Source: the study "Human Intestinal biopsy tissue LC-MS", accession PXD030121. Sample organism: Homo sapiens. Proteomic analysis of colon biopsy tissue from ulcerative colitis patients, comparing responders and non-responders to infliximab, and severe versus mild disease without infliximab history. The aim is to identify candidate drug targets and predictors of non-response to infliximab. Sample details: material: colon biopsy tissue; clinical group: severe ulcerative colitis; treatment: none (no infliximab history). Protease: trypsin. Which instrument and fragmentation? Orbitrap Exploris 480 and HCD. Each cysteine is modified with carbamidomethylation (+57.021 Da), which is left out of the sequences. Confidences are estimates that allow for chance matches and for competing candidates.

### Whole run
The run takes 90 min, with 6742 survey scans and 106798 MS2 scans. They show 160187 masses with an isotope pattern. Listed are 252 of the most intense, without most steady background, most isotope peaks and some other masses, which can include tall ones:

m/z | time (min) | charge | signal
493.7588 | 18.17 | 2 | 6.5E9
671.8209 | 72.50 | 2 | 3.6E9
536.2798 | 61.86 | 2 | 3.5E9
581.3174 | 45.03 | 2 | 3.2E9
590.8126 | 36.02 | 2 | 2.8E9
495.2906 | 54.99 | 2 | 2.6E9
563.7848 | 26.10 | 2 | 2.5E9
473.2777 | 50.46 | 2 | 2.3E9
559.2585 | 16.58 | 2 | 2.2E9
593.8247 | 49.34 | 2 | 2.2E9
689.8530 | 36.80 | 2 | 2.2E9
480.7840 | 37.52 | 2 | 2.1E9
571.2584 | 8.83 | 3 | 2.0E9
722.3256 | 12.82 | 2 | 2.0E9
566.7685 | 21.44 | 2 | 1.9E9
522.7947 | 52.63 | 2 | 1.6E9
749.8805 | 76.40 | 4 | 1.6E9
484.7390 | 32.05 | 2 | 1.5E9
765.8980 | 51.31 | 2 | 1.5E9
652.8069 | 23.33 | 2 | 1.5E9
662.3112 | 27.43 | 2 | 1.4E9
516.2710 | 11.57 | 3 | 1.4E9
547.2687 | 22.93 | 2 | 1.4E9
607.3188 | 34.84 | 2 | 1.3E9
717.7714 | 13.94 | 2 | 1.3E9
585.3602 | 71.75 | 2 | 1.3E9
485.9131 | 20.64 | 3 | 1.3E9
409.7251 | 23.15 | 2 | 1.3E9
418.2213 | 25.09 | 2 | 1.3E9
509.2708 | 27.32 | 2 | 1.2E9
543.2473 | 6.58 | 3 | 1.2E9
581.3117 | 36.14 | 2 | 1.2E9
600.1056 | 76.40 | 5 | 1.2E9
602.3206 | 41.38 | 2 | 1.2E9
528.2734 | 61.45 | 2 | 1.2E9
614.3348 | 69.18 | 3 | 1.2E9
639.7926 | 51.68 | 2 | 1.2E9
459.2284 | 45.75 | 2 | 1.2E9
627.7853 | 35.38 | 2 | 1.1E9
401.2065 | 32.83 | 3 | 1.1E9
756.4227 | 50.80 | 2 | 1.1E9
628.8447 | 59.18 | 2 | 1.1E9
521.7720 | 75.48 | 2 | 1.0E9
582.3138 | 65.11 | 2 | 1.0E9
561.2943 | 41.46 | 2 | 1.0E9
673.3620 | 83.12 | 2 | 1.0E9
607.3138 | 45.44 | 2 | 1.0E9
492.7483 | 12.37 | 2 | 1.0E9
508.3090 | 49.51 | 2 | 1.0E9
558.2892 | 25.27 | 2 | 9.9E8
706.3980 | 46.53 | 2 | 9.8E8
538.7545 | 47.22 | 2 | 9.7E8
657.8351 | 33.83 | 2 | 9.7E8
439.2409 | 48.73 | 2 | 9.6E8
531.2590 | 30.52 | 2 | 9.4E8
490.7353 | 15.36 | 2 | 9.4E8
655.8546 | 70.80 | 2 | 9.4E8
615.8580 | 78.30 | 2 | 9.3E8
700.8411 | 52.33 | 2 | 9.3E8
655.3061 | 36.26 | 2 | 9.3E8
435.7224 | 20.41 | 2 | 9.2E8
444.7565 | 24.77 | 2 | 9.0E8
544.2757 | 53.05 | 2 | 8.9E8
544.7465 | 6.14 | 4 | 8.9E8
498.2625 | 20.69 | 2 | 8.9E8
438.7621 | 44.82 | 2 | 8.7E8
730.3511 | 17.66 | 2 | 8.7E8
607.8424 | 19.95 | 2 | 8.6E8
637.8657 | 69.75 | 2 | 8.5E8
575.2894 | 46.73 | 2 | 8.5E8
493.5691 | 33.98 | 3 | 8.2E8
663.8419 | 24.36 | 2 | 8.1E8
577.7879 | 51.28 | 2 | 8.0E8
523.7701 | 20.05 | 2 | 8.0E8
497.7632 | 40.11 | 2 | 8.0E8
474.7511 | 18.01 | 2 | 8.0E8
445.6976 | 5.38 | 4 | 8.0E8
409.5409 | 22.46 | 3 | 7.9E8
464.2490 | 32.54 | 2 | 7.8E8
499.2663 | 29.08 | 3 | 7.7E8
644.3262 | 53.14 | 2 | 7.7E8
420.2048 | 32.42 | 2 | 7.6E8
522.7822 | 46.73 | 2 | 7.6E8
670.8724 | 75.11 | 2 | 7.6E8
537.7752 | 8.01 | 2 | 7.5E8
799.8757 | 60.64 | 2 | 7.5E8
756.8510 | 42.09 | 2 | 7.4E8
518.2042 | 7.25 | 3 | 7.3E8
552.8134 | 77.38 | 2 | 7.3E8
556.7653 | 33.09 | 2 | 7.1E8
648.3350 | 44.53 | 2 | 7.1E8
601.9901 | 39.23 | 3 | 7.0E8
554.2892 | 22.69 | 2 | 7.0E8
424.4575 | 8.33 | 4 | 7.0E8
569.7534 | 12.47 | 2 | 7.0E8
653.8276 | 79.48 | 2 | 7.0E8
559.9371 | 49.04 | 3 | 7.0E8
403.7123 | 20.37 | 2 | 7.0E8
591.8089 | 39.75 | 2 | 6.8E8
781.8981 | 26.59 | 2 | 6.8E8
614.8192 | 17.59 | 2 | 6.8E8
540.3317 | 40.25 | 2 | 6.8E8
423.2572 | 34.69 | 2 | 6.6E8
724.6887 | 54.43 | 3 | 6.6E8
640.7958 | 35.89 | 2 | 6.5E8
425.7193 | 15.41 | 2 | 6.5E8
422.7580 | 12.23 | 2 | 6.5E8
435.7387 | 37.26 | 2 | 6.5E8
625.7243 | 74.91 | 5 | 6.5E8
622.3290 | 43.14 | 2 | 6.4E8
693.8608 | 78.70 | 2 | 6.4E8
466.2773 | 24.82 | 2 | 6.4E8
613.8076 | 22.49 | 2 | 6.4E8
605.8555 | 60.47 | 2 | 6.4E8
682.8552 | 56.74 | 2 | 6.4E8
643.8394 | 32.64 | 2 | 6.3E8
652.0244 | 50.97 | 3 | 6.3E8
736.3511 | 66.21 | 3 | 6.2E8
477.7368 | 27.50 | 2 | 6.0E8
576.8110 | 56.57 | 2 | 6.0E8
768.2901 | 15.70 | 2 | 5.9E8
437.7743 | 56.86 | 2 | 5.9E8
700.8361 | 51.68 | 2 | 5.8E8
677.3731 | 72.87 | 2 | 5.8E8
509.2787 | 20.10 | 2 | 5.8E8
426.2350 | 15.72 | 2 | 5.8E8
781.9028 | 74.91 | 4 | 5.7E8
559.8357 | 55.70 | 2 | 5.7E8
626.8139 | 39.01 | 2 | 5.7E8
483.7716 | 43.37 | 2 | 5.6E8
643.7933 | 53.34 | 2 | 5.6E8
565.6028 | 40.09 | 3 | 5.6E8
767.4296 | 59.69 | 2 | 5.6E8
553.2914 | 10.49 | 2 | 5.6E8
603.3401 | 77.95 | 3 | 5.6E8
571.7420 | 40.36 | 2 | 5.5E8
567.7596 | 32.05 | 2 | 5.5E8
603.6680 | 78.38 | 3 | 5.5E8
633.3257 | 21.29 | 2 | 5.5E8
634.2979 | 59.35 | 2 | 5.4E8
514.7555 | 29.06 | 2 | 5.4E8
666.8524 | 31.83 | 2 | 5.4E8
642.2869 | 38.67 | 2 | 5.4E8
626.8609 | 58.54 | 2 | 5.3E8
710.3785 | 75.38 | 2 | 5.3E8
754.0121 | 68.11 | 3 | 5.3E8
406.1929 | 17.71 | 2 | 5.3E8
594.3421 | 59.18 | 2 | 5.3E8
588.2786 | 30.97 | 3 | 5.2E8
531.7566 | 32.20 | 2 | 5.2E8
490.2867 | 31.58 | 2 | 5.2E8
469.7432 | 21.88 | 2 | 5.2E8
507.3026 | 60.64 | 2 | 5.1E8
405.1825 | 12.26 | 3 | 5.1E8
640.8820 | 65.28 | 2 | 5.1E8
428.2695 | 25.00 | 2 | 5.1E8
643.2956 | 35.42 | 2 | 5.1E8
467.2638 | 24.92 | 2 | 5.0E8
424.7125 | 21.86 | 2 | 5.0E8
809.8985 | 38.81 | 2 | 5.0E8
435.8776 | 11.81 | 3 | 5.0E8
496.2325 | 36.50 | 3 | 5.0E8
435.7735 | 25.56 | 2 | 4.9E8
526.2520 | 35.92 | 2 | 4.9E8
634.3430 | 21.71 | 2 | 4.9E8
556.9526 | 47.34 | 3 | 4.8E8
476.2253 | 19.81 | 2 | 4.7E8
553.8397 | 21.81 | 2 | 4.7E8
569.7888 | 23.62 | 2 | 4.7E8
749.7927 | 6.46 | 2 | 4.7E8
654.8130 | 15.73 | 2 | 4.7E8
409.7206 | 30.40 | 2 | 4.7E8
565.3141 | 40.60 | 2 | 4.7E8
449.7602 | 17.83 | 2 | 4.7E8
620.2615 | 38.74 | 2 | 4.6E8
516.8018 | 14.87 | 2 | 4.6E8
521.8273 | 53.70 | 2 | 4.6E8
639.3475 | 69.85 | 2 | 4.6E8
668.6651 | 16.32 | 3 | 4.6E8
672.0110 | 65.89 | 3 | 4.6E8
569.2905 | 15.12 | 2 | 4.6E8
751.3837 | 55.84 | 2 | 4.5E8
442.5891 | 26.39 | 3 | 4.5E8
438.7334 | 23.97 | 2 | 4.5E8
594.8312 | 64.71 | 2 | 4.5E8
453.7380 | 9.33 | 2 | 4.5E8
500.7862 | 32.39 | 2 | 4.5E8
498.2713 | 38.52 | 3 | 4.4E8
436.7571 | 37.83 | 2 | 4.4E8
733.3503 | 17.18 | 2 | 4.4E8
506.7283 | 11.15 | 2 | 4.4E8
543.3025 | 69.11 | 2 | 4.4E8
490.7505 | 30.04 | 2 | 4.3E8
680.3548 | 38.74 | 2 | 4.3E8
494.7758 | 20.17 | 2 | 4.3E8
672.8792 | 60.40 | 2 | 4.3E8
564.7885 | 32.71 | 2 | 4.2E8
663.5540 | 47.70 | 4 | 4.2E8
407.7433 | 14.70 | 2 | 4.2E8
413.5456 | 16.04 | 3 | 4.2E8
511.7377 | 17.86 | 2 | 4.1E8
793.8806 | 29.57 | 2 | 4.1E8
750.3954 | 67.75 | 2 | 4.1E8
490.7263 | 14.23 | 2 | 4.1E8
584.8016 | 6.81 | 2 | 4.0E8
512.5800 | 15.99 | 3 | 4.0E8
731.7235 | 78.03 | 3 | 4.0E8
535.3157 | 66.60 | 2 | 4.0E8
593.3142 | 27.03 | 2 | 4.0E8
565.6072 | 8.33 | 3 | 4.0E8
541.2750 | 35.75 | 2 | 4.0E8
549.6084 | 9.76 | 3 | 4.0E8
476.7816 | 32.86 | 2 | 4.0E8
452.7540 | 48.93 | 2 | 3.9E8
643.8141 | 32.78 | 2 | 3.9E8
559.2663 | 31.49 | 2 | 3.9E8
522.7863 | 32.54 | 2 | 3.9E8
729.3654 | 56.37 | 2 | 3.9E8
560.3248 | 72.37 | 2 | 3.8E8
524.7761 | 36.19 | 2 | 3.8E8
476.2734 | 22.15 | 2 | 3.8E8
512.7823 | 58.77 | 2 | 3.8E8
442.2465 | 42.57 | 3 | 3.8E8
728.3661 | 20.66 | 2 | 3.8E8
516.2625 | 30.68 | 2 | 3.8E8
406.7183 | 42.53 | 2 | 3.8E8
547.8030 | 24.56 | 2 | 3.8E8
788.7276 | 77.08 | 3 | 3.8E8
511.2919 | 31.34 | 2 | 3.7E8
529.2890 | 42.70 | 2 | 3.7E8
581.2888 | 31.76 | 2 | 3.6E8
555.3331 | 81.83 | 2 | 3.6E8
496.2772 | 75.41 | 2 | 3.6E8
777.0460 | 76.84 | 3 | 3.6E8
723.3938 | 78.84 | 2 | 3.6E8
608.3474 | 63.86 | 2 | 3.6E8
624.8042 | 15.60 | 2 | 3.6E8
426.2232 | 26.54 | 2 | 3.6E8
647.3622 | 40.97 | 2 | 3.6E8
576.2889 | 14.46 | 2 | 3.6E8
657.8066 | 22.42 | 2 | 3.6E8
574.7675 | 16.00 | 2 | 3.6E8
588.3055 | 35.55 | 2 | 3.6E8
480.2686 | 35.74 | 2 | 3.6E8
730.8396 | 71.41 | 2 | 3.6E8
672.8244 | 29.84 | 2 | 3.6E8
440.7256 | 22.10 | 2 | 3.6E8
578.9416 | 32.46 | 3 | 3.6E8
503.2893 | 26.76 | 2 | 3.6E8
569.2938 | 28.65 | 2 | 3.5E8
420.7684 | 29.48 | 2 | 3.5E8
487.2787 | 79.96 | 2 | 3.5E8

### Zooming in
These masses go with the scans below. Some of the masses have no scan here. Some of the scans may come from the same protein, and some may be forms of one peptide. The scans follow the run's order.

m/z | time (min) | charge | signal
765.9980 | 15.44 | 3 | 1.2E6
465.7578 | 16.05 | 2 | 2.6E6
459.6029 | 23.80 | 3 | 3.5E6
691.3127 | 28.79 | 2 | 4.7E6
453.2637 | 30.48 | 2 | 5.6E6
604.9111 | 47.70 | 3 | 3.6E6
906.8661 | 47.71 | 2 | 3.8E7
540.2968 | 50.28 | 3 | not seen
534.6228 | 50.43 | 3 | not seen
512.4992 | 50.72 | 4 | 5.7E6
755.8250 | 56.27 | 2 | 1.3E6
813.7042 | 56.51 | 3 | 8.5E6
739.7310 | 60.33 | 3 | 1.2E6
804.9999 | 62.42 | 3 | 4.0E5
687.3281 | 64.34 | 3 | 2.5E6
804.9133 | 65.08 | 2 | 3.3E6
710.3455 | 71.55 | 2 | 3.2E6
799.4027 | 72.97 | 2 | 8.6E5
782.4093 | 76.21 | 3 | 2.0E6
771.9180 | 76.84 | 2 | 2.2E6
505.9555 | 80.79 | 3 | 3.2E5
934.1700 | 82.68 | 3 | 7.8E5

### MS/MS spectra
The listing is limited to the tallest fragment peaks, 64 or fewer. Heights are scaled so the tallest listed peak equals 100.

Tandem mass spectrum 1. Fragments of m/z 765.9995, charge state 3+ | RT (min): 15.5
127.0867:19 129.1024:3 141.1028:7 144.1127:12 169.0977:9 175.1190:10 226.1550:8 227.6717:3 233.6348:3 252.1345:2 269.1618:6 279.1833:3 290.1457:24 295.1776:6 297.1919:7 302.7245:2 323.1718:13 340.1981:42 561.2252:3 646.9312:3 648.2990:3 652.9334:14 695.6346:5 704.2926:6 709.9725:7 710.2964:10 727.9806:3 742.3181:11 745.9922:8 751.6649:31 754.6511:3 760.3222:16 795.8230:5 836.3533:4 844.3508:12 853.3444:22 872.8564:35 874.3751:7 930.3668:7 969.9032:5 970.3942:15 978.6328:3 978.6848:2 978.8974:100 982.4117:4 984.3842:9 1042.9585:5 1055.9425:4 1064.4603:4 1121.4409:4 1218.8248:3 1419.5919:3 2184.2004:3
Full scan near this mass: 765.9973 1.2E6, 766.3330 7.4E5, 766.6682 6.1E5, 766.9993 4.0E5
Candidates, best first:
1. APK[Carbamyl]PDGPGGGPGGSHMGGNYGDDR: 0.90
Protein: RNA-binding protein FUS (FUS, P35637)
Fragment matches:
141.1028 → a2
169.0977 → b2
175.1190 → y1
269.1618 → internal PK[Carbamyl]
290.1457 → y2
323.1718 → b3-NH3
340.1981 → b3
561.2252 → y10²⁺
648.2990 → b15-NH3²⁺
652.9334 → y21³⁺
709.9725 → y22³⁺
710.2964 → y14²⁺
742.3181 → b17-NH3²⁺
760.3222 → prec-NH3³⁺
795.8230 → y17²⁺
844.3508 → y18²⁺
853.3444 → y8
872.8564 → y19²⁺
930.3668 → y20²⁺
969.9032 → y21-H2O²⁺
970.3942 → y21-NH3²⁺
978.8974 → y21²⁺
984.3842 → y9
1055.9425 → y22-NH3²⁺
1064.4603 → y22²⁺
1121.4409 → y10

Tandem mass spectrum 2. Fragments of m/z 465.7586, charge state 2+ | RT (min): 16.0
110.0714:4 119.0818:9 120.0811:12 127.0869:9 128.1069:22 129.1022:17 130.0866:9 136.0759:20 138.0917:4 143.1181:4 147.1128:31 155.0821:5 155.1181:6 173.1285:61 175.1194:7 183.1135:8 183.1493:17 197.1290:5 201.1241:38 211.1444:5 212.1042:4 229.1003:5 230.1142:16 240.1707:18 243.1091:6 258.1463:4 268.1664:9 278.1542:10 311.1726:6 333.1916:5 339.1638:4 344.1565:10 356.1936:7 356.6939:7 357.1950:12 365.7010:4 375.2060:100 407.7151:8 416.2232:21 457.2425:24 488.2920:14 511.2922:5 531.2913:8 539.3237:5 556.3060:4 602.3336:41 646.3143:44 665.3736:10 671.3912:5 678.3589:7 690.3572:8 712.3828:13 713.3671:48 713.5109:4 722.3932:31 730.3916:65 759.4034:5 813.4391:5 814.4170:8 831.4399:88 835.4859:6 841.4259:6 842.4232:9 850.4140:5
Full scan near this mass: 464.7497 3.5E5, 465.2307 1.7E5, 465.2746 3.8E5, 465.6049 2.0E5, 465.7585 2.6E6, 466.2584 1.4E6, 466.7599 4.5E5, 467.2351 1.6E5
Candidates, best first:
1. VTQNLPMK: 0.99
Protein: Heterogeneous nuclear ribonucleoprotein U-like protein 2 (HNRNPUL2, Q1KMD3)
Fragment matches:
129.1022 → y1-H2O
130.0866 → y1-NH3
147.1128 → y1
173.1285 → a2
183.1135 → b2-H2O
183.1493 → internal LP-CO
201.1241 → b2
211.1444 → internal LP
212.1042 → internal TQ-H2O
229.1003 → internal PM
230.1142 → internal TQ
243.1091 → internal QN
278.1542 → y2
311.1726 → b3-H2O
344.1565 → internal TQN
356.1936 → internal QNL
357.1950 → y3-H2O
365.7010 → y6²⁺
375.2060 → y3
407.7151 → y7-NH3²⁺
416.2232 → y7²⁺
457.2425 → prec-NH3²⁺
488.2920 → y4
556.3060 → b5
602.3336 → y5
713.3671 → y6-NH3
730.3916 → y6
814.4170 → y7-NH3
831.4399 → y7

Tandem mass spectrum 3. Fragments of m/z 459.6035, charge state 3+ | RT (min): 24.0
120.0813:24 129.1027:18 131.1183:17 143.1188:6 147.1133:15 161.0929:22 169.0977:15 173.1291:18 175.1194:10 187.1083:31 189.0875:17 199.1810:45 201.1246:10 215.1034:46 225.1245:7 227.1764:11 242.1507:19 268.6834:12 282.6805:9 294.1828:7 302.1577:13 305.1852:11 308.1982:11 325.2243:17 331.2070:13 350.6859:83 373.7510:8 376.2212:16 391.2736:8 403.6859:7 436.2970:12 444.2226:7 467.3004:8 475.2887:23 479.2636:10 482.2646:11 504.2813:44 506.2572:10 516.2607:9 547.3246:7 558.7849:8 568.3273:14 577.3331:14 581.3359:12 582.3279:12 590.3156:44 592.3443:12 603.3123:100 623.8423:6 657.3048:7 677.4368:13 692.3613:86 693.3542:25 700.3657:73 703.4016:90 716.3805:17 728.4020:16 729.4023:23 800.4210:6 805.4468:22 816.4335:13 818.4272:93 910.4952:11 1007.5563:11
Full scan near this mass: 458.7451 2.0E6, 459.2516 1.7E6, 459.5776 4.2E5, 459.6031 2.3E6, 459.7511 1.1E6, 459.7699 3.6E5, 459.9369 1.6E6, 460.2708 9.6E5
Candidates, best first:
1. IQKPPLPPTTER: 0.99
Protein: Lymphocyte cytosolic protein 2 (LCP2, Q13094)
Fragment matches:
175.1194 → y1
225.1245 → b2-NH3
242.1507 → b2
282.6805 → b5²⁺
302.1577 → y5²⁺
308.1982 → internal PPL
350.6859 → y6²⁺
467.3004 → b4
504.2813 → y9²⁺
506.2572 → y4
547.3246 → b5-NH3
568.3273 → y10²⁺
603.3123 → y5
623.8423 → y11-NH3²⁺
677.4368 → b6
700.3657 → y6
910.4952 → y8
1007.5563 → y9
Probably mixed in: VDLDVAGTK/2 at m/z 459.25, with y1 147.1133, b2 215.1034, y3 305.1852, y4 376.2212, y5 475.2887, y6 590.3156, y7 703.4016, y8 818.4272

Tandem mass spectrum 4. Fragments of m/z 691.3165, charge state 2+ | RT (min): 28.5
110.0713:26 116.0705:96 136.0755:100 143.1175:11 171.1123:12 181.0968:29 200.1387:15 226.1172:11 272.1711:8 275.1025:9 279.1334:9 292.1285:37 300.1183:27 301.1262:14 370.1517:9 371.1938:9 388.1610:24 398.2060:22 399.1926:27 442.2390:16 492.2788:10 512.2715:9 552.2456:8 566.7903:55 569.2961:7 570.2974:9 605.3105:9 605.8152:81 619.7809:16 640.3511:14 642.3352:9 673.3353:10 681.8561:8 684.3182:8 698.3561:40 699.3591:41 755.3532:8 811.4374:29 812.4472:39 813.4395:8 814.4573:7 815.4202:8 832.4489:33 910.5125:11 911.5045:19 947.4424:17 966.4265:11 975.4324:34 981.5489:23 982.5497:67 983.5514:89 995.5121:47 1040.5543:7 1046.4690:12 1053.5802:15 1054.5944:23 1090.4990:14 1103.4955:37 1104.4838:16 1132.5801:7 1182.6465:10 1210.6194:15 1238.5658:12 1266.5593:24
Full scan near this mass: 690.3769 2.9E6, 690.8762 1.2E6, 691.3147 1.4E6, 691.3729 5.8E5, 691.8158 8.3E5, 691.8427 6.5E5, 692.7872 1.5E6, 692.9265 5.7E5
Candidates, best first:
1. YQCTLTHAAGYP: 0.90
Protein: Lymphocyte cytosolic protein 2 (LCP2, Q13094)
Fragment matches:
110.0713 → imm H
116.0705 → y1
136.0755 → imm Y
275.1025 → b2-NH3
279.1334 → y2
292.1285 → b2
552.2456 → b10²⁺
947.4424 → a8
975.4324 → b8
1046.4690 → b9
1090.4990 → y10
1103.4955 → b10
1238.5658 → a11
1266.5593 → b11

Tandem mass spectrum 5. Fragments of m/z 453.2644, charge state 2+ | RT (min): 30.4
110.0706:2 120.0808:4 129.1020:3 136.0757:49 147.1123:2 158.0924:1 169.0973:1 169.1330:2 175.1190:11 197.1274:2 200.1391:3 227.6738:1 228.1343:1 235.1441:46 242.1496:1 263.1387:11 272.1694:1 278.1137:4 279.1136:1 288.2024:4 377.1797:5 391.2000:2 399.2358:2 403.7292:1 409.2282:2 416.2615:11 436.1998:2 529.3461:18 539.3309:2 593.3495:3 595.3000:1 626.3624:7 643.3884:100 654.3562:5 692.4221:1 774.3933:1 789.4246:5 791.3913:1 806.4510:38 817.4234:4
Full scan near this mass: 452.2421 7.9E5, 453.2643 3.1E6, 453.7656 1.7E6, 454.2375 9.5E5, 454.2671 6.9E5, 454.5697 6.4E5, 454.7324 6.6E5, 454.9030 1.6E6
Candidates, best first:
1. VYNIQIR: 0.99
Protein: Lymphocyte cytosolic protein 2 (LCP2, Q13094)
Fragment matches:
136.0757 → imm Y
158.0924 → y1-NH3
175.1190 → y1
200.1391 → internal NI-CO
228.1343 → internal NI
235.1441 → a2
242.1496 → internal IQ
263.1387 → b2
278.1137 → internal YN
288.2024 → y2
377.1797 → b3
391.2000 → internal YNI
399.2358 → y3-NH3
403.7292 → y6²⁺
416.2615 → y3
529.3461 → y4
626.3624 → y5-NH3
643.3884 → y5
789.4246 → y6-NH3
806.4510 → y6

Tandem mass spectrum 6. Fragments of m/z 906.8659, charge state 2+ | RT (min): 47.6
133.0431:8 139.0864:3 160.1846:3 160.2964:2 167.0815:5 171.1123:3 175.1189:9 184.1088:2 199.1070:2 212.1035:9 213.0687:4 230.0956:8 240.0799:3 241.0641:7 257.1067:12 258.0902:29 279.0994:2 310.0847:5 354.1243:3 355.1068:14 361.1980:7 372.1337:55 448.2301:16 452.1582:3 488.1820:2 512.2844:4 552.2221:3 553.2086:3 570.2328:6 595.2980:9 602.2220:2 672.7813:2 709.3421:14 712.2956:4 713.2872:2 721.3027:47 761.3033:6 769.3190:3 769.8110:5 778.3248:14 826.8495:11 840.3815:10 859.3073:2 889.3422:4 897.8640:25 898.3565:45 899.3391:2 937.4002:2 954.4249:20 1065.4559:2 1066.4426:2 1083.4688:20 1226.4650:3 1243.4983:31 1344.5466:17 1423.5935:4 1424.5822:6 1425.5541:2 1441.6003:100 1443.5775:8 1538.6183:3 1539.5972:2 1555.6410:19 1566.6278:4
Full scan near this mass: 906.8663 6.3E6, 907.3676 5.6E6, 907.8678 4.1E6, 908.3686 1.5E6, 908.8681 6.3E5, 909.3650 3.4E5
Candidates, best first:
1. CPNPTCENMNFSWR: 0.99
Protein: RNA-binding protein FUS (FUS, P35637)
Fragment matches:
133.0431 → a1
171.1123 → internal PT-CO
175.1189 → y1
184.1088 → internal PN-CO
199.1070 → internal PT
212.1035 → internal PN
230.0956 → a2
240.0799 → b2-H2O
258.0902 → b2
354.1243 → b3-H2O
355.1068 → b3-NH3
361.1980 → y2
372.1337 → b3
448.2301 → y3
452.1582 → b4-NH3
488.1820 → internal PTCE
552.2221 → b5-H2O
553.2086 → b5-NH3
570.2328 → b5
595.2980 → y4
602.2220 → internal PTCEN
672.7813 → y10²⁺
709.3421 → y5
712.2956 → y11-H2O²⁺
721.3027 → y11²⁺
769.3190 → y12-H2O²⁺
769.8110 → y12-NH3²⁺
778.3248 → y12²⁺
826.8495 → y13²⁺
840.3815 → y6
859.3073 → b7
897.8640 → prec-H2O²⁺
898.3565 → prec-NH3²⁺
937.4002 → y7-NH3
954.4249 → y7
1065.4559 → y8-H2O
1066.4426 → y8-NH3
1083.4688 → y8
1226.4650 → y9-NH3
1243.4983 → y9
1344.5466 → y10
1423.5935 → y11-H2O
1424.5822 → y11-NH3
1441.6003 → y11
1538.6183 → y12-NH3
1555.6410 → y12

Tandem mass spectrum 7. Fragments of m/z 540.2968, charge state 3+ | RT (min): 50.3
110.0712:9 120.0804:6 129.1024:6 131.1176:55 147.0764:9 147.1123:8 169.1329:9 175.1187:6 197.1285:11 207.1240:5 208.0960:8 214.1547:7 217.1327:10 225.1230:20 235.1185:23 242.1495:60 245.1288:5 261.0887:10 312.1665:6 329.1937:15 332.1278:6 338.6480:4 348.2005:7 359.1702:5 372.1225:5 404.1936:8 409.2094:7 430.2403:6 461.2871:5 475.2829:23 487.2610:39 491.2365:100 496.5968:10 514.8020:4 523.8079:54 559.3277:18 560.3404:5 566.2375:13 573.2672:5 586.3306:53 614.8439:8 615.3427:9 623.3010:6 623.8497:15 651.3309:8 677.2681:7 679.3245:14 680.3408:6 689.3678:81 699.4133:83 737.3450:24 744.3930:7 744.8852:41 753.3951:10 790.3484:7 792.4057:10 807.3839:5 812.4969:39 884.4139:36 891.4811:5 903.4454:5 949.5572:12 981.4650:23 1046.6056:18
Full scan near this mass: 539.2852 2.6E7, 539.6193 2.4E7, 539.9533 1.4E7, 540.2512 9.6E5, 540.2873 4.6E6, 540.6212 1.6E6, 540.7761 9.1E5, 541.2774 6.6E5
Candidates, best first:
1. LQMEAPHIIVGTPGR: 0.99
Protein: Eukaryotic initiation factor 4A-I (EIF4A1, P60842)
Fragment matches:
110.0712 → imm H
175.1187 → y1
207.1240 → internal PH-CO
214.1547 → a2
225.1230 → b2-NH3
235.1185 → internal PH
242.1495 → b2
261.0887 → internal ME
312.1665 → y3-NH3
329.1937 → y3
332.1278 → internal MEA
348.2005 → internal PHI
404.1936 → b7²⁺
430.2403 → y4
461.2871 → internal PHII
475.2829 → y9²⁺
487.2610 → y5
514.8020 → y10-H2O²⁺
523.8079 → y10²⁺
559.3277 → y11²⁺
573.2672 → b5
586.3306 → y6
614.8439 → y12-H2O²⁺
615.3427 → y12-H2O²⁺ 13C
623.8497 → y12²⁺
689.3678 → y13²⁺
699.4133 → y7
744.3930 → y14-H2O²⁺
744.8852 → y14-NH3²⁺
753.3951 → y14²⁺
790.3484 → b7-NH3
807.3839 → b7
812.4969 → y8
903.4454 → b8-NH3
949.5572 → y9
1046.6056 → y10

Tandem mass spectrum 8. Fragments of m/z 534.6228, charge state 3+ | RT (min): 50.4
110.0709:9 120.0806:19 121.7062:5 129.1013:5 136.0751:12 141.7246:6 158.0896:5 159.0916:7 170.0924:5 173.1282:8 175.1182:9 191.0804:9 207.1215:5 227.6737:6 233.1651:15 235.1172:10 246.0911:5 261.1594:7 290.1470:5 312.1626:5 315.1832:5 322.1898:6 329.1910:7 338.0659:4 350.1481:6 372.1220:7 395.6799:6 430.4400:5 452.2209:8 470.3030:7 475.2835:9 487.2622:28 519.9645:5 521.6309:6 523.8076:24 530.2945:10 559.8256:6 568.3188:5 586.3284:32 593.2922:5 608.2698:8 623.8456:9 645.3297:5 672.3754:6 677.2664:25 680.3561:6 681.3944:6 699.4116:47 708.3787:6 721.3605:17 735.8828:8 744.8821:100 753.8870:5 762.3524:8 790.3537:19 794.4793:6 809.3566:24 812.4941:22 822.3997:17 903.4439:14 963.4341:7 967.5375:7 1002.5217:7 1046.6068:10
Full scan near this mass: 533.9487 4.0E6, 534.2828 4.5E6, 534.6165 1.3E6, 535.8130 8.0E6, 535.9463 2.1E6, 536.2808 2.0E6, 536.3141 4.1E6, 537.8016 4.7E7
Relative to scan 7, this peptide measures about 17.02 Da lighter. Shared peaks include scan 7's y5, y6, y7, y8, y9²⁺, y10, y10²⁺ and y12²⁺. Shifted by that mass, divided by the ion's charge: that scan's b7 to 790.3537, b7²⁺ to 395.6799, y14²⁺ to 744.8821.
Candidates, best first:
1. LQ[Ammonia-loss]MEAPHIIVGTPGR: 0.70
Protein: Eukaryotic initiation factor 4A-I (EIF4A1, P60842), if the peptide is right
Fragment matches:
110.0709 → imm H
158.0896 → y1-NH3
175.1182 → y1
207.1215 → internal PH-CO
235.1172 → internal PH
312.1626 → y3-NH3
329.1910 → y3
372.1220 → internal Q[Ammonia-loss]ME
395.6799 → b7²⁺
452.2209 → b8²⁺
475.2835 → y9²⁺
487.2622 → y5
523.8076 → y10²⁺
568.3188 → y6-H2O
586.3284 → y6
623.8456 → y12²⁺
680.3561 → y13-H2O²⁺
699.4116 → y7
735.8828 → y14-H2O²⁺
744.8821 → y14²⁺
762.3524 → a7
790.3537 → b7
794.4793 → y8-H2O
812.4941 → y8
903.4439 → b8
1046.6068 → y10

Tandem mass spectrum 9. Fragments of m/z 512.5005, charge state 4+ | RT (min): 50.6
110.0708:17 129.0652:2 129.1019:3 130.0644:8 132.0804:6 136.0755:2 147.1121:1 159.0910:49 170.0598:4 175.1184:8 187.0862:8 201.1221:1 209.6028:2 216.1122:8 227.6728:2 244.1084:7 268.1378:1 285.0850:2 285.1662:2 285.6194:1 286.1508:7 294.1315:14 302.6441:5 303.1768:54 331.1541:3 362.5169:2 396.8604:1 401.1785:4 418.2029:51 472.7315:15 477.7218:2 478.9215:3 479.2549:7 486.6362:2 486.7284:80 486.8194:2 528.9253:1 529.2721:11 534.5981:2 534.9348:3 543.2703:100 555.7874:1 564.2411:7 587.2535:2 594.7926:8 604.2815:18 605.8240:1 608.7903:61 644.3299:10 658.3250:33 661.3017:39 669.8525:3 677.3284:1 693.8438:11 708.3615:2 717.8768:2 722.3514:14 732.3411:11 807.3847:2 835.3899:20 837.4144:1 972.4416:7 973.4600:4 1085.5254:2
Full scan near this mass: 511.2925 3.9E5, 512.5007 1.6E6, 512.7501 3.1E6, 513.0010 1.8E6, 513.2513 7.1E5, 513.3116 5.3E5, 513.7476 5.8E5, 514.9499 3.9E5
Candidates, best first:
1. YREDLSAHLMVAGWDQR: 0.99
Protein: Proteasome subunit beta type-9 (PSMB9, P28065)
Fragment matches:
110.0708 → imm H
129.0652 → internal AG
136.0755 → imm Y
159.0910 → imm W
175.1184 → y1
201.1221 → internal LS
209.6028 → y3²⁺
216.1122 → internal GW-CO
244.1084 → internal GW
285.1662 → y2-H2O
286.1508 → y2-NH3
294.1315 → y4-NH3²⁺
302.6441 → y4²⁺
303.1768 → y2
331.1541 → y5²⁺
362.5169 → b9³⁺
401.1785 → y3-NH3
418.2029 → y3
477.7218 → b8-H2O²⁺
486.7284 → b8²⁺
543.2703 → b9²⁺
564.2411 → b4
587.2535 → y4-NH3
604.2815 → y4
608.7903 → b10²⁺
658.3250 → b11²⁺
661.3017 → y5
677.3284 → b5
693.8438 → b12²⁺
722.3514 → b13²⁺
732.3411 → y6
835.3899 → b7
972.4416 → b8
1085.5254 → b9

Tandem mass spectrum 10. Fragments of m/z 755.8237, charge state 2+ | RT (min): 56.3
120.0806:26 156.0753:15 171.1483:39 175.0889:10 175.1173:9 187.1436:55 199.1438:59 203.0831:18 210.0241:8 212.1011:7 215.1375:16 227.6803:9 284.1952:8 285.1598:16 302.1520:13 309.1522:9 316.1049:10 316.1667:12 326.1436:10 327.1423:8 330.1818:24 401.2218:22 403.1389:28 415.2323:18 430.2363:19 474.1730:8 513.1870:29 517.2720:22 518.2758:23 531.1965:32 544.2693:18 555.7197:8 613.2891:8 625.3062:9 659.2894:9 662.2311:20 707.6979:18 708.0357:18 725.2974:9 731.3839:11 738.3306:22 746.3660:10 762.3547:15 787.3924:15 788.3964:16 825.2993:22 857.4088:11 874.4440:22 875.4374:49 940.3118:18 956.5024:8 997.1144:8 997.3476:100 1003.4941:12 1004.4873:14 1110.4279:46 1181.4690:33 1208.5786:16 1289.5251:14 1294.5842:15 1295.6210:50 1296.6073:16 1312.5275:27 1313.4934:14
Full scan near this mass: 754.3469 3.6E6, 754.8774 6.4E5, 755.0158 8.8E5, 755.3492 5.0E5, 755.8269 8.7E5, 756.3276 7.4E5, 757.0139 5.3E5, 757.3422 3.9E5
Candidates, best first:
1. VVMALGDYMGASCH: 0.99
Protein: Eukaryotic initiation factor 4A-I (EIF4A1, P60842)
Fragment matches:
156.0753 → y1
171.1483 → a2
175.0889 → internal MA-CO
199.1438 → b2
203.0831 → internal MA
302.1520 → internal VMA
316.1049 → y2
316.1667 → internal MAL
330.1818 → b3
401.2218 → b4
403.1389 → y3
474.1730 → y4
513.1870 → y5-H2O
531.1965 → y5
555.7197 → y10²⁺
662.2311 → y6
825.2993 → y7
940.3118 → y8
997.3476 → y9
1110.4279 → y10
1181.4690 → y11
1312.5275 → y12

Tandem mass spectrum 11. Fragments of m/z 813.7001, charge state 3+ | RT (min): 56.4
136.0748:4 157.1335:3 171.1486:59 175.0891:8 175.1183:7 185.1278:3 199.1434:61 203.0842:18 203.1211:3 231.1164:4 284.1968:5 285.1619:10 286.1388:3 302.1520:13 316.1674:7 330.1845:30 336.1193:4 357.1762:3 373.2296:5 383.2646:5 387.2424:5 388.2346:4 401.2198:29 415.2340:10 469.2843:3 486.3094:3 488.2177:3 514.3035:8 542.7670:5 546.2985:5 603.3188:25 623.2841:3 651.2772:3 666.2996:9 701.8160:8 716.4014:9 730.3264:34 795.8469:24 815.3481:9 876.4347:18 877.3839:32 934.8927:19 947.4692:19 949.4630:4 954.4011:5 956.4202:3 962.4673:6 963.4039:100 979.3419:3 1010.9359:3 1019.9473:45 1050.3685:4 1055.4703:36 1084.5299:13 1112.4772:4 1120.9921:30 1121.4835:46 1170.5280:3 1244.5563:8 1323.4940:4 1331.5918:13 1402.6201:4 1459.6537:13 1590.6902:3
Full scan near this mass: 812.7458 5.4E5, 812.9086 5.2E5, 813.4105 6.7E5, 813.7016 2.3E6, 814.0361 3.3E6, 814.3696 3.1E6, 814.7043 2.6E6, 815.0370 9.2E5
Relative to scan 10, this peptide measures about 928.45 Da heavier. The peaks in common include scan 10's b2, b3 and b4. Shifted by that mass: that scan's y1 to 1084.5299 (y10 here), y2 to 1244.5563 (y11 here), y3 to 1331.5918 (y12 here), y4 to 1402.6201 (y13 here), y5 to 1459.6537 (y14 here).
Candidates, best first:
1. VVMALGDYMGASCHACIGGTNVR: 0.99
Protein: Eukaryotic initiation factor 4A-I (EIF4A1, P60842)
Fragment matches:
136.0748 → imm Y
157.1335 → internal AL-CO
171.1486 → a2
175.0891 → internal MA-CO
175.1183 → y1
185.1278 → internal AL
199.1434 → b2
203.0842 → internal MA
203.1211 → internal VM-CO
231.1164 → internal VM
286.1388 → internal LGD
302.1520 → internal VMA
316.1674 → internal MAL
330.1845 → b3
336.1193 → internal GDY
357.1762 → internal ALGD
388.2346 → y3
401.2198 → b4
415.2340 → internal VMAL
486.3094 → a5
514.3035 → b5
542.7670 → y10²⁺
546.2985 → y5
603.3188 → y6
666.2996 → y12²⁺
701.8160 → y13²⁺
716.4014 → y7
730.3264 → y14²⁺
795.8469 → y15²⁺
876.4347 → y8
877.3839 → y16²⁺
934.8927 → y17²⁺
947.4692 → y9
954.4011 → y18-H2O²⁺
963.4039 → y18²⁺
1010.9359 → y19-H2O²⁺
1019.9473 → y19²⁺
1055.4703 → y20²⁺
1084.5299 → y10
1112.4772 → y21-NH3²⁺
1120.9921 → y21²⁺
1170.5280 → y22²⁺
1244.5563 → y11
1331.5918 → y12
1402.6201 → y13
1459.6537 → y14
1590.6902 → y15

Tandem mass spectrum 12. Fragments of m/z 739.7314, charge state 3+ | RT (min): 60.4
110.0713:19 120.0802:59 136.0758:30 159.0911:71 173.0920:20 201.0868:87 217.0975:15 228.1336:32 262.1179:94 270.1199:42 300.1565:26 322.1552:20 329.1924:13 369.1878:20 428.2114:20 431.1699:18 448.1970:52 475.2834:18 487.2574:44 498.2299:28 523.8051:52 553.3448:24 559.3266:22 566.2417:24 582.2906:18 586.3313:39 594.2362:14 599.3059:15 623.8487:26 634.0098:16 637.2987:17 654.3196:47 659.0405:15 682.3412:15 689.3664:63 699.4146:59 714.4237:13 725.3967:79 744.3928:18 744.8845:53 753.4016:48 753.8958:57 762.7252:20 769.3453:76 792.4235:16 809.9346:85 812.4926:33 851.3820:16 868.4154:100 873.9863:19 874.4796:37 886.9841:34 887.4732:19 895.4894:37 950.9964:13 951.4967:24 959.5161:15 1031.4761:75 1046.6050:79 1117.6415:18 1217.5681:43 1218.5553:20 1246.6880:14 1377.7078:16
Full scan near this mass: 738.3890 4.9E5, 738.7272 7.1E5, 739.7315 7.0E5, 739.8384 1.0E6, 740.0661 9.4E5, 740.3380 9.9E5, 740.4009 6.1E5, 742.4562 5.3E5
Against scan 7, the neutral mass is about 598.30 Da heavier. Recurring here: that scan's y8, y9²⁺, y10, y10²⁺, y11²⁺, y12²⁺, y13²⁺ and y14²⁺.
Candidates, best first:
1. AEVQK[Carbamyl]LQMEAPHIIVGTPGR: 0.90
Protein: Eukaryotic initiation factor 4A-I (EIF4A1, P60842)
Fragment matches:
110.0713 → imm H
173.0920 → a2
201.0868 → b2
228.1336 → internal VQ
300.1565 → b3
329.1924 → y3
428.2114 → b4
475.2834 → y9²⁺
487.2574 → y5
523.8051 → y10²⁺
559.3266 → y11²⁺
582.2906 → b5-NH3
586.3313 → y6
599.3059 → b5
623.8487 → y12²⁺
689.3664 → y13²⁺
699.4146 → y7
744.3928 → y14-H2O²⁺
744.8845 → y14-NH3²⁺
753.4016 → y14²⁺
809.9346 → y15²⁺
812.4926 → y8
886.9841 → y16-NH3²⁺
895.4894 → y16²⁺
950.9964 → y17-NH3²⁺
951.4967 → y17-NH3²⁺ 13C
959.5161 → y17²⁺
1046.6050 → y10
1117.6415 → y11
1246.6880 → y12
1377.7078 → y13

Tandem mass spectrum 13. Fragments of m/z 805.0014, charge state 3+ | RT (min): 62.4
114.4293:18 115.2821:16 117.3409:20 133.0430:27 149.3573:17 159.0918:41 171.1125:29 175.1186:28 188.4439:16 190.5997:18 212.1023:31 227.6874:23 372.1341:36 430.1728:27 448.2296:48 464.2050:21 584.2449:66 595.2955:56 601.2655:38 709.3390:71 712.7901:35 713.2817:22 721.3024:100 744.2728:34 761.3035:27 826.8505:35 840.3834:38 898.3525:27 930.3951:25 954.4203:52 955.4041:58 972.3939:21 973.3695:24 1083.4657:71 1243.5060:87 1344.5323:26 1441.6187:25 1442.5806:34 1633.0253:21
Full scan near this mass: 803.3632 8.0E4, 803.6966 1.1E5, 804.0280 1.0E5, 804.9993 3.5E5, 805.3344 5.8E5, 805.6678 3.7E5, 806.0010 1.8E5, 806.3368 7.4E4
Relative to scan 6, this peptide measures about 600.27 Da heavier. Recurring here: scan 6's y6, y7, y8, y9, y10, y11, y11²⁺ and y13²⁺. Moved by the same mass: that scan's b3 to 972.3939 (b8 here).
Candidates, best first:
1. AGDWK[Carbamyl]CPNPTCENMNFSWR: 0.90
Protein: RNA-binding protein FUS (FUS, P35637)
Fragment matches:
133.0430 → imm C(cam)
159.0918 → imm W
175.1186 → y1
212.1023 → internal PN
372.1341 → internal CPN
430.1728 → b4
448.2296 → y3
584.2449 → b5-NH3
595.2955 → y4
601.2655 → b5
709.3390 → y5
712.7901 → y11-NH3²⁺
721.3024 → y11²⁺
744.2728 → b6-NH3
761.3035 → b6
826.8505 → y13²⁺
840.3834 → y6
898.3525 → y14-NH3²⁺
954.4203 → y7
972.3939 → b8
1083.4657 → y8
1243.5060 → y9
1344.5323 → y10
1441.6187 → y11

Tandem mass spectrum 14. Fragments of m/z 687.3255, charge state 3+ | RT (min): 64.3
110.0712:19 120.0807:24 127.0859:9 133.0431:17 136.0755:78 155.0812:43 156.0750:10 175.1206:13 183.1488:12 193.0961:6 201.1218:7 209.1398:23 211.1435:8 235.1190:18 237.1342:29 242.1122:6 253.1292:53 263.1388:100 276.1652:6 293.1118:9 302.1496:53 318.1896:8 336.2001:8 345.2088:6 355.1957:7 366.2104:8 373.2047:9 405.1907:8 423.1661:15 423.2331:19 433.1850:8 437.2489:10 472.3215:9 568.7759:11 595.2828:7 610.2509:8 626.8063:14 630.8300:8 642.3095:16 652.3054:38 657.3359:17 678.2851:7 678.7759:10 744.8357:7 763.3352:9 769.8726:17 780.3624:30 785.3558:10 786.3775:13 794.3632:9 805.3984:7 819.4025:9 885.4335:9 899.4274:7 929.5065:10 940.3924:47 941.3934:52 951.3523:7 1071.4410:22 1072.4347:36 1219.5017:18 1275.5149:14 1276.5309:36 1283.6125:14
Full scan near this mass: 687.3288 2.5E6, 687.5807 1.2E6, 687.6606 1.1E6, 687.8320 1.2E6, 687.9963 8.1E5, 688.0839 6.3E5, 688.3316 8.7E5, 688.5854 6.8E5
Candidates, best first:
1. HVVFTAETHNFPTGVCPF: 0.90
Protein: Phosphoribosylformylglycinamidine synthase (PFAS, O15067)
Fragment matches:
110.0712 → imm H
120.0807 → imm F
133.0431 → imm C(cam)
209.1398 → a2
237.1342 → b2
263.1388 → y2
318.1896 → b3-H2O
336.2001 → b3
355.1957 → internal PTGV
423.1661 → y3
568.7759 → b10²⁺
642.3095 → b11²⁺
769.8726 → b14²⁺
819.4025 → b15²⁺
885.4335 → b8
899.4274 → b16²⁺
1283.6125 → b11

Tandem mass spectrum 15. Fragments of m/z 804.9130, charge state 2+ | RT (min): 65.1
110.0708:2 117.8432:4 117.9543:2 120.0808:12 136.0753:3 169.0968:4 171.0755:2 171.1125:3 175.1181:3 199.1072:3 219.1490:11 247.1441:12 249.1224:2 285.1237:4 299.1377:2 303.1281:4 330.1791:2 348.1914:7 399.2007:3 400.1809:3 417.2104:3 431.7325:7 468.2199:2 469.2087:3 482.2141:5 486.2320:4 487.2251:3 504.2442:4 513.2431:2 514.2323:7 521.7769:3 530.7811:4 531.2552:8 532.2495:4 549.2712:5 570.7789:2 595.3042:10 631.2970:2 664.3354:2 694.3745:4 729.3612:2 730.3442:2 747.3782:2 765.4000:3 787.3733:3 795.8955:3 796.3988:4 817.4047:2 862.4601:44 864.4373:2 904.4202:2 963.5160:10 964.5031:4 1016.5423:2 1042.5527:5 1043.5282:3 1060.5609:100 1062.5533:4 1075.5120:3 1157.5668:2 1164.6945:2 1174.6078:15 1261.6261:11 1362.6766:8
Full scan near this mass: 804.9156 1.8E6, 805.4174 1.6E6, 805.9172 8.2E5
Candidates, best first:
1. VFTSNPTPAVLCFR: 0.99
Protein: F-BAR domain only protein 2 (FCHO2, Q0JRZ9)
Fragment matches:
120.0808 → imm F
169.0968 → internal PA
171.1125 → internal AV
175.1181 → y1
199.1072 → internal PT
219.1490 → a2
247.1441 → b2
249.1224 → internal FT
303.1281 → internal TSN
330.1791 → b3-H2O
348.1914 → b3
400.1809 → internal TSNP
417.2104 → b4-H2O
431.7325 → y7²⁺
482.2141 → y3
521.7769 → y9-H2O²⁺
530.7811 → y9²⁺
531.2552 → b5-H2O
532.2495 → b5-NH3
549.2712 → b5
595.3042 → y4
694.3745 → y5
729.3612 → b7-H2O
730.3442 → b7-NH3
747.3782 → b7
765.4000 → y6
795.8955 → prec-H2O²⁺
796.3988 → prec-NH3²⁺
862.4601 → y7
963.5160 → y8
1042.5527 → y9-H2O
1043.5282 → y9-NH3
1060.5609 → y9
1157.5668 → y10-NH3
1174.6078 → y10
1261.6261 → y11
1362.6766 → y12

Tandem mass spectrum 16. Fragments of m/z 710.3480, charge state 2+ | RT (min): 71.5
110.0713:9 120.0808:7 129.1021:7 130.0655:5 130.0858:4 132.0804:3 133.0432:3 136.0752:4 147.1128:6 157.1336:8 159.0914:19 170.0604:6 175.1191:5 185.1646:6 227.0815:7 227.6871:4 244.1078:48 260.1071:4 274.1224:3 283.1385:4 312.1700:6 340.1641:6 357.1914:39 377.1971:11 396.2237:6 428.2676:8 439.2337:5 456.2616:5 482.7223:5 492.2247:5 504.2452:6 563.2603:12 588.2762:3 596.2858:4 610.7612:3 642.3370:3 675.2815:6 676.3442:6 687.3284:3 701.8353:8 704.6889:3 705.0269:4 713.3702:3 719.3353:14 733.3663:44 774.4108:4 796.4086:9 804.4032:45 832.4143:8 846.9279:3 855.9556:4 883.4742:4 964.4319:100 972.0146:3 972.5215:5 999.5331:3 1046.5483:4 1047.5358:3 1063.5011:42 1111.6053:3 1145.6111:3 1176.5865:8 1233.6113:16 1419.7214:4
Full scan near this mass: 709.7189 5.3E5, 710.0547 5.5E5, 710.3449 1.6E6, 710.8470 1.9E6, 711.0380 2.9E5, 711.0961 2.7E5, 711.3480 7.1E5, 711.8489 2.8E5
Candidates, best first:
1. WGLVCAGLADMAR: 0.99
Protein: Mitochondrial pyruvate carrier 2 (MPC2, O95563)
Fragment matches:
133.0432 → imm C(cam)
159.0914 → imm W
175.1191 → y1
244.1078 → b2
260.1071 → internal VC
357.1914 → b3
377.1971 → y3
428.2676 → a4
456.2616 → b4
482.7223 → y9²⁺
492.2247 → y4
563.2603 → y5
676.3442 → y6
687.3284 → b6
701.8353 → prec-NH3²⁺
733.3663 → y7
804.4032 → y8
964.4319 → y9
1063.5011 → y10
1176.5865 → y11
1233.6113 → y12

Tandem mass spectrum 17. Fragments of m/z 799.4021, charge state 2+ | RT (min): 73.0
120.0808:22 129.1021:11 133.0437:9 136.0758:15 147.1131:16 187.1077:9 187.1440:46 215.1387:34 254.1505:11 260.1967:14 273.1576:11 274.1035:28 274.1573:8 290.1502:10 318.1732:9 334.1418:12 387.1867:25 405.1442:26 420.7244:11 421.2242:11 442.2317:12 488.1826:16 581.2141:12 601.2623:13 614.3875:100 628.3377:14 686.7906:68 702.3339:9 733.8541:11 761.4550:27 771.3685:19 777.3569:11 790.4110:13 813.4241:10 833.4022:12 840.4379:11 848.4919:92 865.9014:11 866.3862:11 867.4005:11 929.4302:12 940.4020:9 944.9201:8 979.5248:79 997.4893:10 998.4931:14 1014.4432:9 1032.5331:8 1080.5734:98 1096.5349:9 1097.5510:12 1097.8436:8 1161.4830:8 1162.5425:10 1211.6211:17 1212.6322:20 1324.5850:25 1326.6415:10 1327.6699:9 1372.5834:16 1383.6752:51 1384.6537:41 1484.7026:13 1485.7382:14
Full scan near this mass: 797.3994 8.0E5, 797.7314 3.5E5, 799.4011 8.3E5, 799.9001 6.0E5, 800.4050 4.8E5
Candidates, best first:
1. ITGDMTMSFPSGIIK: 0.99
Protein: F-BAR domain only protein 2 (FCHO2, Q0JRZ9)
Fragment matches:
120.0808 → imm F
129.1021 → y1-H2O
147.1131 → y1
187.1440 → a2
215.1387 → b2
254.1505 → b3-H2O
260.1967 → y2
274.1035 → internal TGD
387.1867 → b4
405.1442 → internal TGDM
601.2623 → b6-H2O
614.3875 → y6
733.8541 → y14-H2O²⁺
761.4550 → y7
848.4919 → y8
979.5248 → y9
1080.5734 → y10
1211.6211 → y11
1212.6322 → y11 13C
1326.6415 → y12
1383.6752 → y13
1484.7026 → y14

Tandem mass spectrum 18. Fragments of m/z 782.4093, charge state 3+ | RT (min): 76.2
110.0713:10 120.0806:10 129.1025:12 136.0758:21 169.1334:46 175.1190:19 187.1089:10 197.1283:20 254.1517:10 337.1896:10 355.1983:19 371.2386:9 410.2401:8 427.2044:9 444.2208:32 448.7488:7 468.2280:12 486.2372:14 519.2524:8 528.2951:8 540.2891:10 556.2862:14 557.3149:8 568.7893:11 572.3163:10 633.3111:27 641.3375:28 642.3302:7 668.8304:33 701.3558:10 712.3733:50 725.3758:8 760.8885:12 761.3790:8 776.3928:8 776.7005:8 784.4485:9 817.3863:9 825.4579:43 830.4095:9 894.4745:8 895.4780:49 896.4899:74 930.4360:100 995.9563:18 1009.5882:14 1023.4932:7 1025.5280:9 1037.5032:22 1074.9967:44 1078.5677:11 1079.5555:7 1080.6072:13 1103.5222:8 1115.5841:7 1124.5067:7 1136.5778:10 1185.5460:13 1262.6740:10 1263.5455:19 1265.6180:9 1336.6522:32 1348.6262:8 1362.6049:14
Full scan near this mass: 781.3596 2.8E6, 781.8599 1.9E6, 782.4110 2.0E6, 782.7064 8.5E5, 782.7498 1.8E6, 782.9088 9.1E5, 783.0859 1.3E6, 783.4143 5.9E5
Candidates, best first:
1. LSFAHPPSAEVEAIALATLHDR: 0.99
Protein: Phosphoribosylformylglycinamidine synthase (PFAS, O15067)
Fragment matches:
110.0713 → imm H
120.0806 → imm F
175.1190 → y1
427.2044 → y3
448.7488 → y8²⁺
519.2524 → b10²⁺
528.2951 → a5
540.2891 → y4
556.2862 → b5
568.7893 → b11²⁺
633.3111 → b12²⁺
641.3375 → y5
668.8304 → b13²⁺
712.3733 → y6
725.3758 → b14²⁺
760.8885 → b15²⁺
825.4579 → y7
894.4745 → b18-H2O²⁺
895.4780 → y17²⁺
896.4899 → y8
1009.5882 → y9
1037.5032 → b10
1080.6072 → y10
1136.5778 → b11
1265.6180 → b12
1336.6522 → b13

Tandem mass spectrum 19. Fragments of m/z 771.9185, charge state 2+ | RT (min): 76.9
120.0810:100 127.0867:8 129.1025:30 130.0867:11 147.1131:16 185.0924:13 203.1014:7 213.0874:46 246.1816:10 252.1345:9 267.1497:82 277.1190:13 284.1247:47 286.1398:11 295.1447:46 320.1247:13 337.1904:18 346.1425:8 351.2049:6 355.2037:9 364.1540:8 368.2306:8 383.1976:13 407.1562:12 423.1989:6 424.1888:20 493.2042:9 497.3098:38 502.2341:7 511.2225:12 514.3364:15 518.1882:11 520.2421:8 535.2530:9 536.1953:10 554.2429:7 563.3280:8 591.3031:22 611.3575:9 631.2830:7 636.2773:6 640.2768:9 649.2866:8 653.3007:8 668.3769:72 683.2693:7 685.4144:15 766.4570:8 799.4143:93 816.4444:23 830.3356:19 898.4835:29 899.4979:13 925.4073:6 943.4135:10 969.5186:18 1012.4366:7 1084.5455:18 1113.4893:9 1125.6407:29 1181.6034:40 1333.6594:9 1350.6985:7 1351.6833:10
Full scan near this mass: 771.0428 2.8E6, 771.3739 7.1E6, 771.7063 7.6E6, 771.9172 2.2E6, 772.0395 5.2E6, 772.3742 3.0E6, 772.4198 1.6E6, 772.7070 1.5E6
Candidates, best first:
1. TTTNPYVLMVLYK: 0.90
Protein: Lymphocyte cytosolic protein 2 (LCP2, Q13094)
Fragment matches:
129.1025 → y1-H2O
130.0867 → y1-NH3
147.1131 → y1
185.0924 → b2-H2O
203.1014 → b2
286.1398 → b3-H2O
563.3280 → y9²⁺
766.4570 → y6
1125.6407 → y9

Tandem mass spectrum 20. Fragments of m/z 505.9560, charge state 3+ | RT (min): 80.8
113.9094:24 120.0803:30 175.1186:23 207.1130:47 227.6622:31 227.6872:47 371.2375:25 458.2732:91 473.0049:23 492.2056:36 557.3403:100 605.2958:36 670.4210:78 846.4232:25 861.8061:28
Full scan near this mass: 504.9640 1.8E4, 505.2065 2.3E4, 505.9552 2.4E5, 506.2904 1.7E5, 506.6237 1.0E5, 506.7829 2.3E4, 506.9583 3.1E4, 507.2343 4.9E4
Candidates, best first:
1. SFQEILQIVSPVR: 0.99
Protein: Protein MON2 homolog (MON2, Q7Z3U7)
Fragment matches:
120.0803 → imm F
175.1186 → y1
207.1130 → a2
371.2375 → y3
458.2732 → y4
492.2056 → b4
557.3403 → y5
605.2958 → b5
670.4210 → y6
846.4232 → b7

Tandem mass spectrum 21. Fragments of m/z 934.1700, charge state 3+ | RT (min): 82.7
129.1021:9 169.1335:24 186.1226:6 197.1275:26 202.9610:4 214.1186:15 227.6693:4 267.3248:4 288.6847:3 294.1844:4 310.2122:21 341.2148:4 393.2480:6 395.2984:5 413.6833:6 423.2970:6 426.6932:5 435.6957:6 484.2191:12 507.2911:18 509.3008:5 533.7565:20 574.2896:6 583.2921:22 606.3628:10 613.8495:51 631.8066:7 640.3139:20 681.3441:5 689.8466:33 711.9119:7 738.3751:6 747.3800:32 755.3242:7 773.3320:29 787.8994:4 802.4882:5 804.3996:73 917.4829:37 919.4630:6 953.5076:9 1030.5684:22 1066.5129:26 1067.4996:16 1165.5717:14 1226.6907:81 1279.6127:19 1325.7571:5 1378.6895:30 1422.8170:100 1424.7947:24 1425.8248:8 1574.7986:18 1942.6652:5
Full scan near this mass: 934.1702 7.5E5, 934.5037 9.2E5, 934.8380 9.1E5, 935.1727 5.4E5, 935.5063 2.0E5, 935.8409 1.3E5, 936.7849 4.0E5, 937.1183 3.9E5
Candidates, best first:
1. DSDKPETPPVVNVPVPVLIGPISGMSR: 0.99
Protein: Protein MON2 homolog (MON2, Q7Z3U7)
Fragment matches:
169.1335 → internal PV-CO
186.1226 → internal VN-CO
197.1275 → internal PV
214.1186 → internal VN
310.2122 → internal PVL
393.2480 → internal PPVV
423.2970 → internal PVLI
426.6932 → b8-H2O²⁺
435.6957 → b8²⁺
484.2191 → b9²⁺
507.2911 → internal PPVVN
533.7565 → b10²⁺
574.2896 → b11-H2O²⁺
583.2921 → b11²⁺
606.3628 → internal PPVVNV
613.8495 → y12²⁺
631.8066 → b12-NH3²⁺
640.3139 → b12²⁺
681.3441 → b13-NH3²⁺
689.8466 → b13²⁺
711.9119 → y14²⁺
738.3751 → b14²⁺
747.3800 → y7
755.3242 → b7-H2O
773.3320 → b7
787.8994 → b15²⁺
804.3996 → y8
917.4829 → y9
1030.5684 → y10
1066.5129 → b10
1165.5717 → b11
1226.6907 → y12
1279.6127 → b12
1325.7571 → y13
1378.6895 → b13
1422.8170 → y14
1574.7986 → b15

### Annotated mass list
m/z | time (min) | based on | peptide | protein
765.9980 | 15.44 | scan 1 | APK[Carbamyl]PDGPGGGPGGSHMGGNYGDDR | FUS
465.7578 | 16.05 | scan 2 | VTQNLPMK | HNRNPUL2
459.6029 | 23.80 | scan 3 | IQKPPLPPTTER | LCP2
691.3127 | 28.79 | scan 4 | YQCTLTHAAGYP | LCP2
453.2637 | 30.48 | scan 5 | VYNIQIR | LCP2
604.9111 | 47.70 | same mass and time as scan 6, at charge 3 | CPNPTCENMNFSWR | FUS
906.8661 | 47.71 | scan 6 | CPNPTCENMNFSWR | FUS
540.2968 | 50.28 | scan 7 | LQMEAPHIIVGTPGR | EIF4A1
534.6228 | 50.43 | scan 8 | LQ[Ammonia-loss]MEAPHIIVGTPGR (uncertain) | EIF4A1, if the peptide is right
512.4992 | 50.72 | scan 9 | YREDLSAHLMVAGWDQR | PSMB9
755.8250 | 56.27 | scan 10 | VVMALGDYMGASCH | EIF4A1
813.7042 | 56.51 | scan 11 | VVMALGDYMGASCHACIGGTNVR | EIF4A1
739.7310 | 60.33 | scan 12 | AEVQK[Carbamyl]LQMEAPHIIVGTPGR | EIF4A1
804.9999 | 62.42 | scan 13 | AGDWK[Carbamyl]CPNPTCENMNFSWR | FUS
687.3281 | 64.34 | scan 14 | HVVFTAETHNFPTGVCPF | PFAS
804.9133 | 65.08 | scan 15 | VFTSNPTPAVLCFR | FCHO2
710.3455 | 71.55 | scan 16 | WGLVCAGLADMAR | MPC2
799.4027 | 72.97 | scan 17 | ITGDMTMSFPSGIIK | FCHO2
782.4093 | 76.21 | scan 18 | LSFAHPPSAEVEAIALATLHDR | PFAS
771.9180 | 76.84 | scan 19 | TTTNPYVLMVLYK | LCP2
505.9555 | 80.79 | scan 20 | SFQEILQIVSPVR | MON2
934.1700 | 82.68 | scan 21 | DSDKPETPPVVNVPVPVLIGPISGMSR | MON2

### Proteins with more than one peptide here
- Scans 1, 6 and 13: 3 peptides of RNA-binding protein FUS (FUS, P35637). These scans cover residues 423-441 and 449-472 of its 526 residues.
- Scans 3, 4, 5 and 19: 4 peptides of Lymphocyte cytosolic protein 2 (LCP2, Q13094). These scans cover residues 282-293, 454-466, 469-475 and 522-533 of its 533 residues.
- Scans 7, 10, 11 and 12: 4 peptides of Eukaryotic initiation factor 4A-I (EIF4A1, P60842). These scans cover residues 119-161 of its 406 residues. Scan 8 may belong here too.
- Scans 14 and 18: 2 peptides of Phosphoribosylformylglycinamidine synthase (PFAS, O15067). These scans cover residues 127-148 and 303-320 of its 1338 residues.
- Scans 15 and 17: 2 peptides of F-BAR domain only protein 2 (FCHO2, Q0JRZ9). These scans cover residues 569-597 of its 810 residues.
- Scans 20 and 21: 2 peptides of Protein MON2 homolog (MON2, Q7Z3U7). These scans cover residues 1168-1207 of its 1717 residues.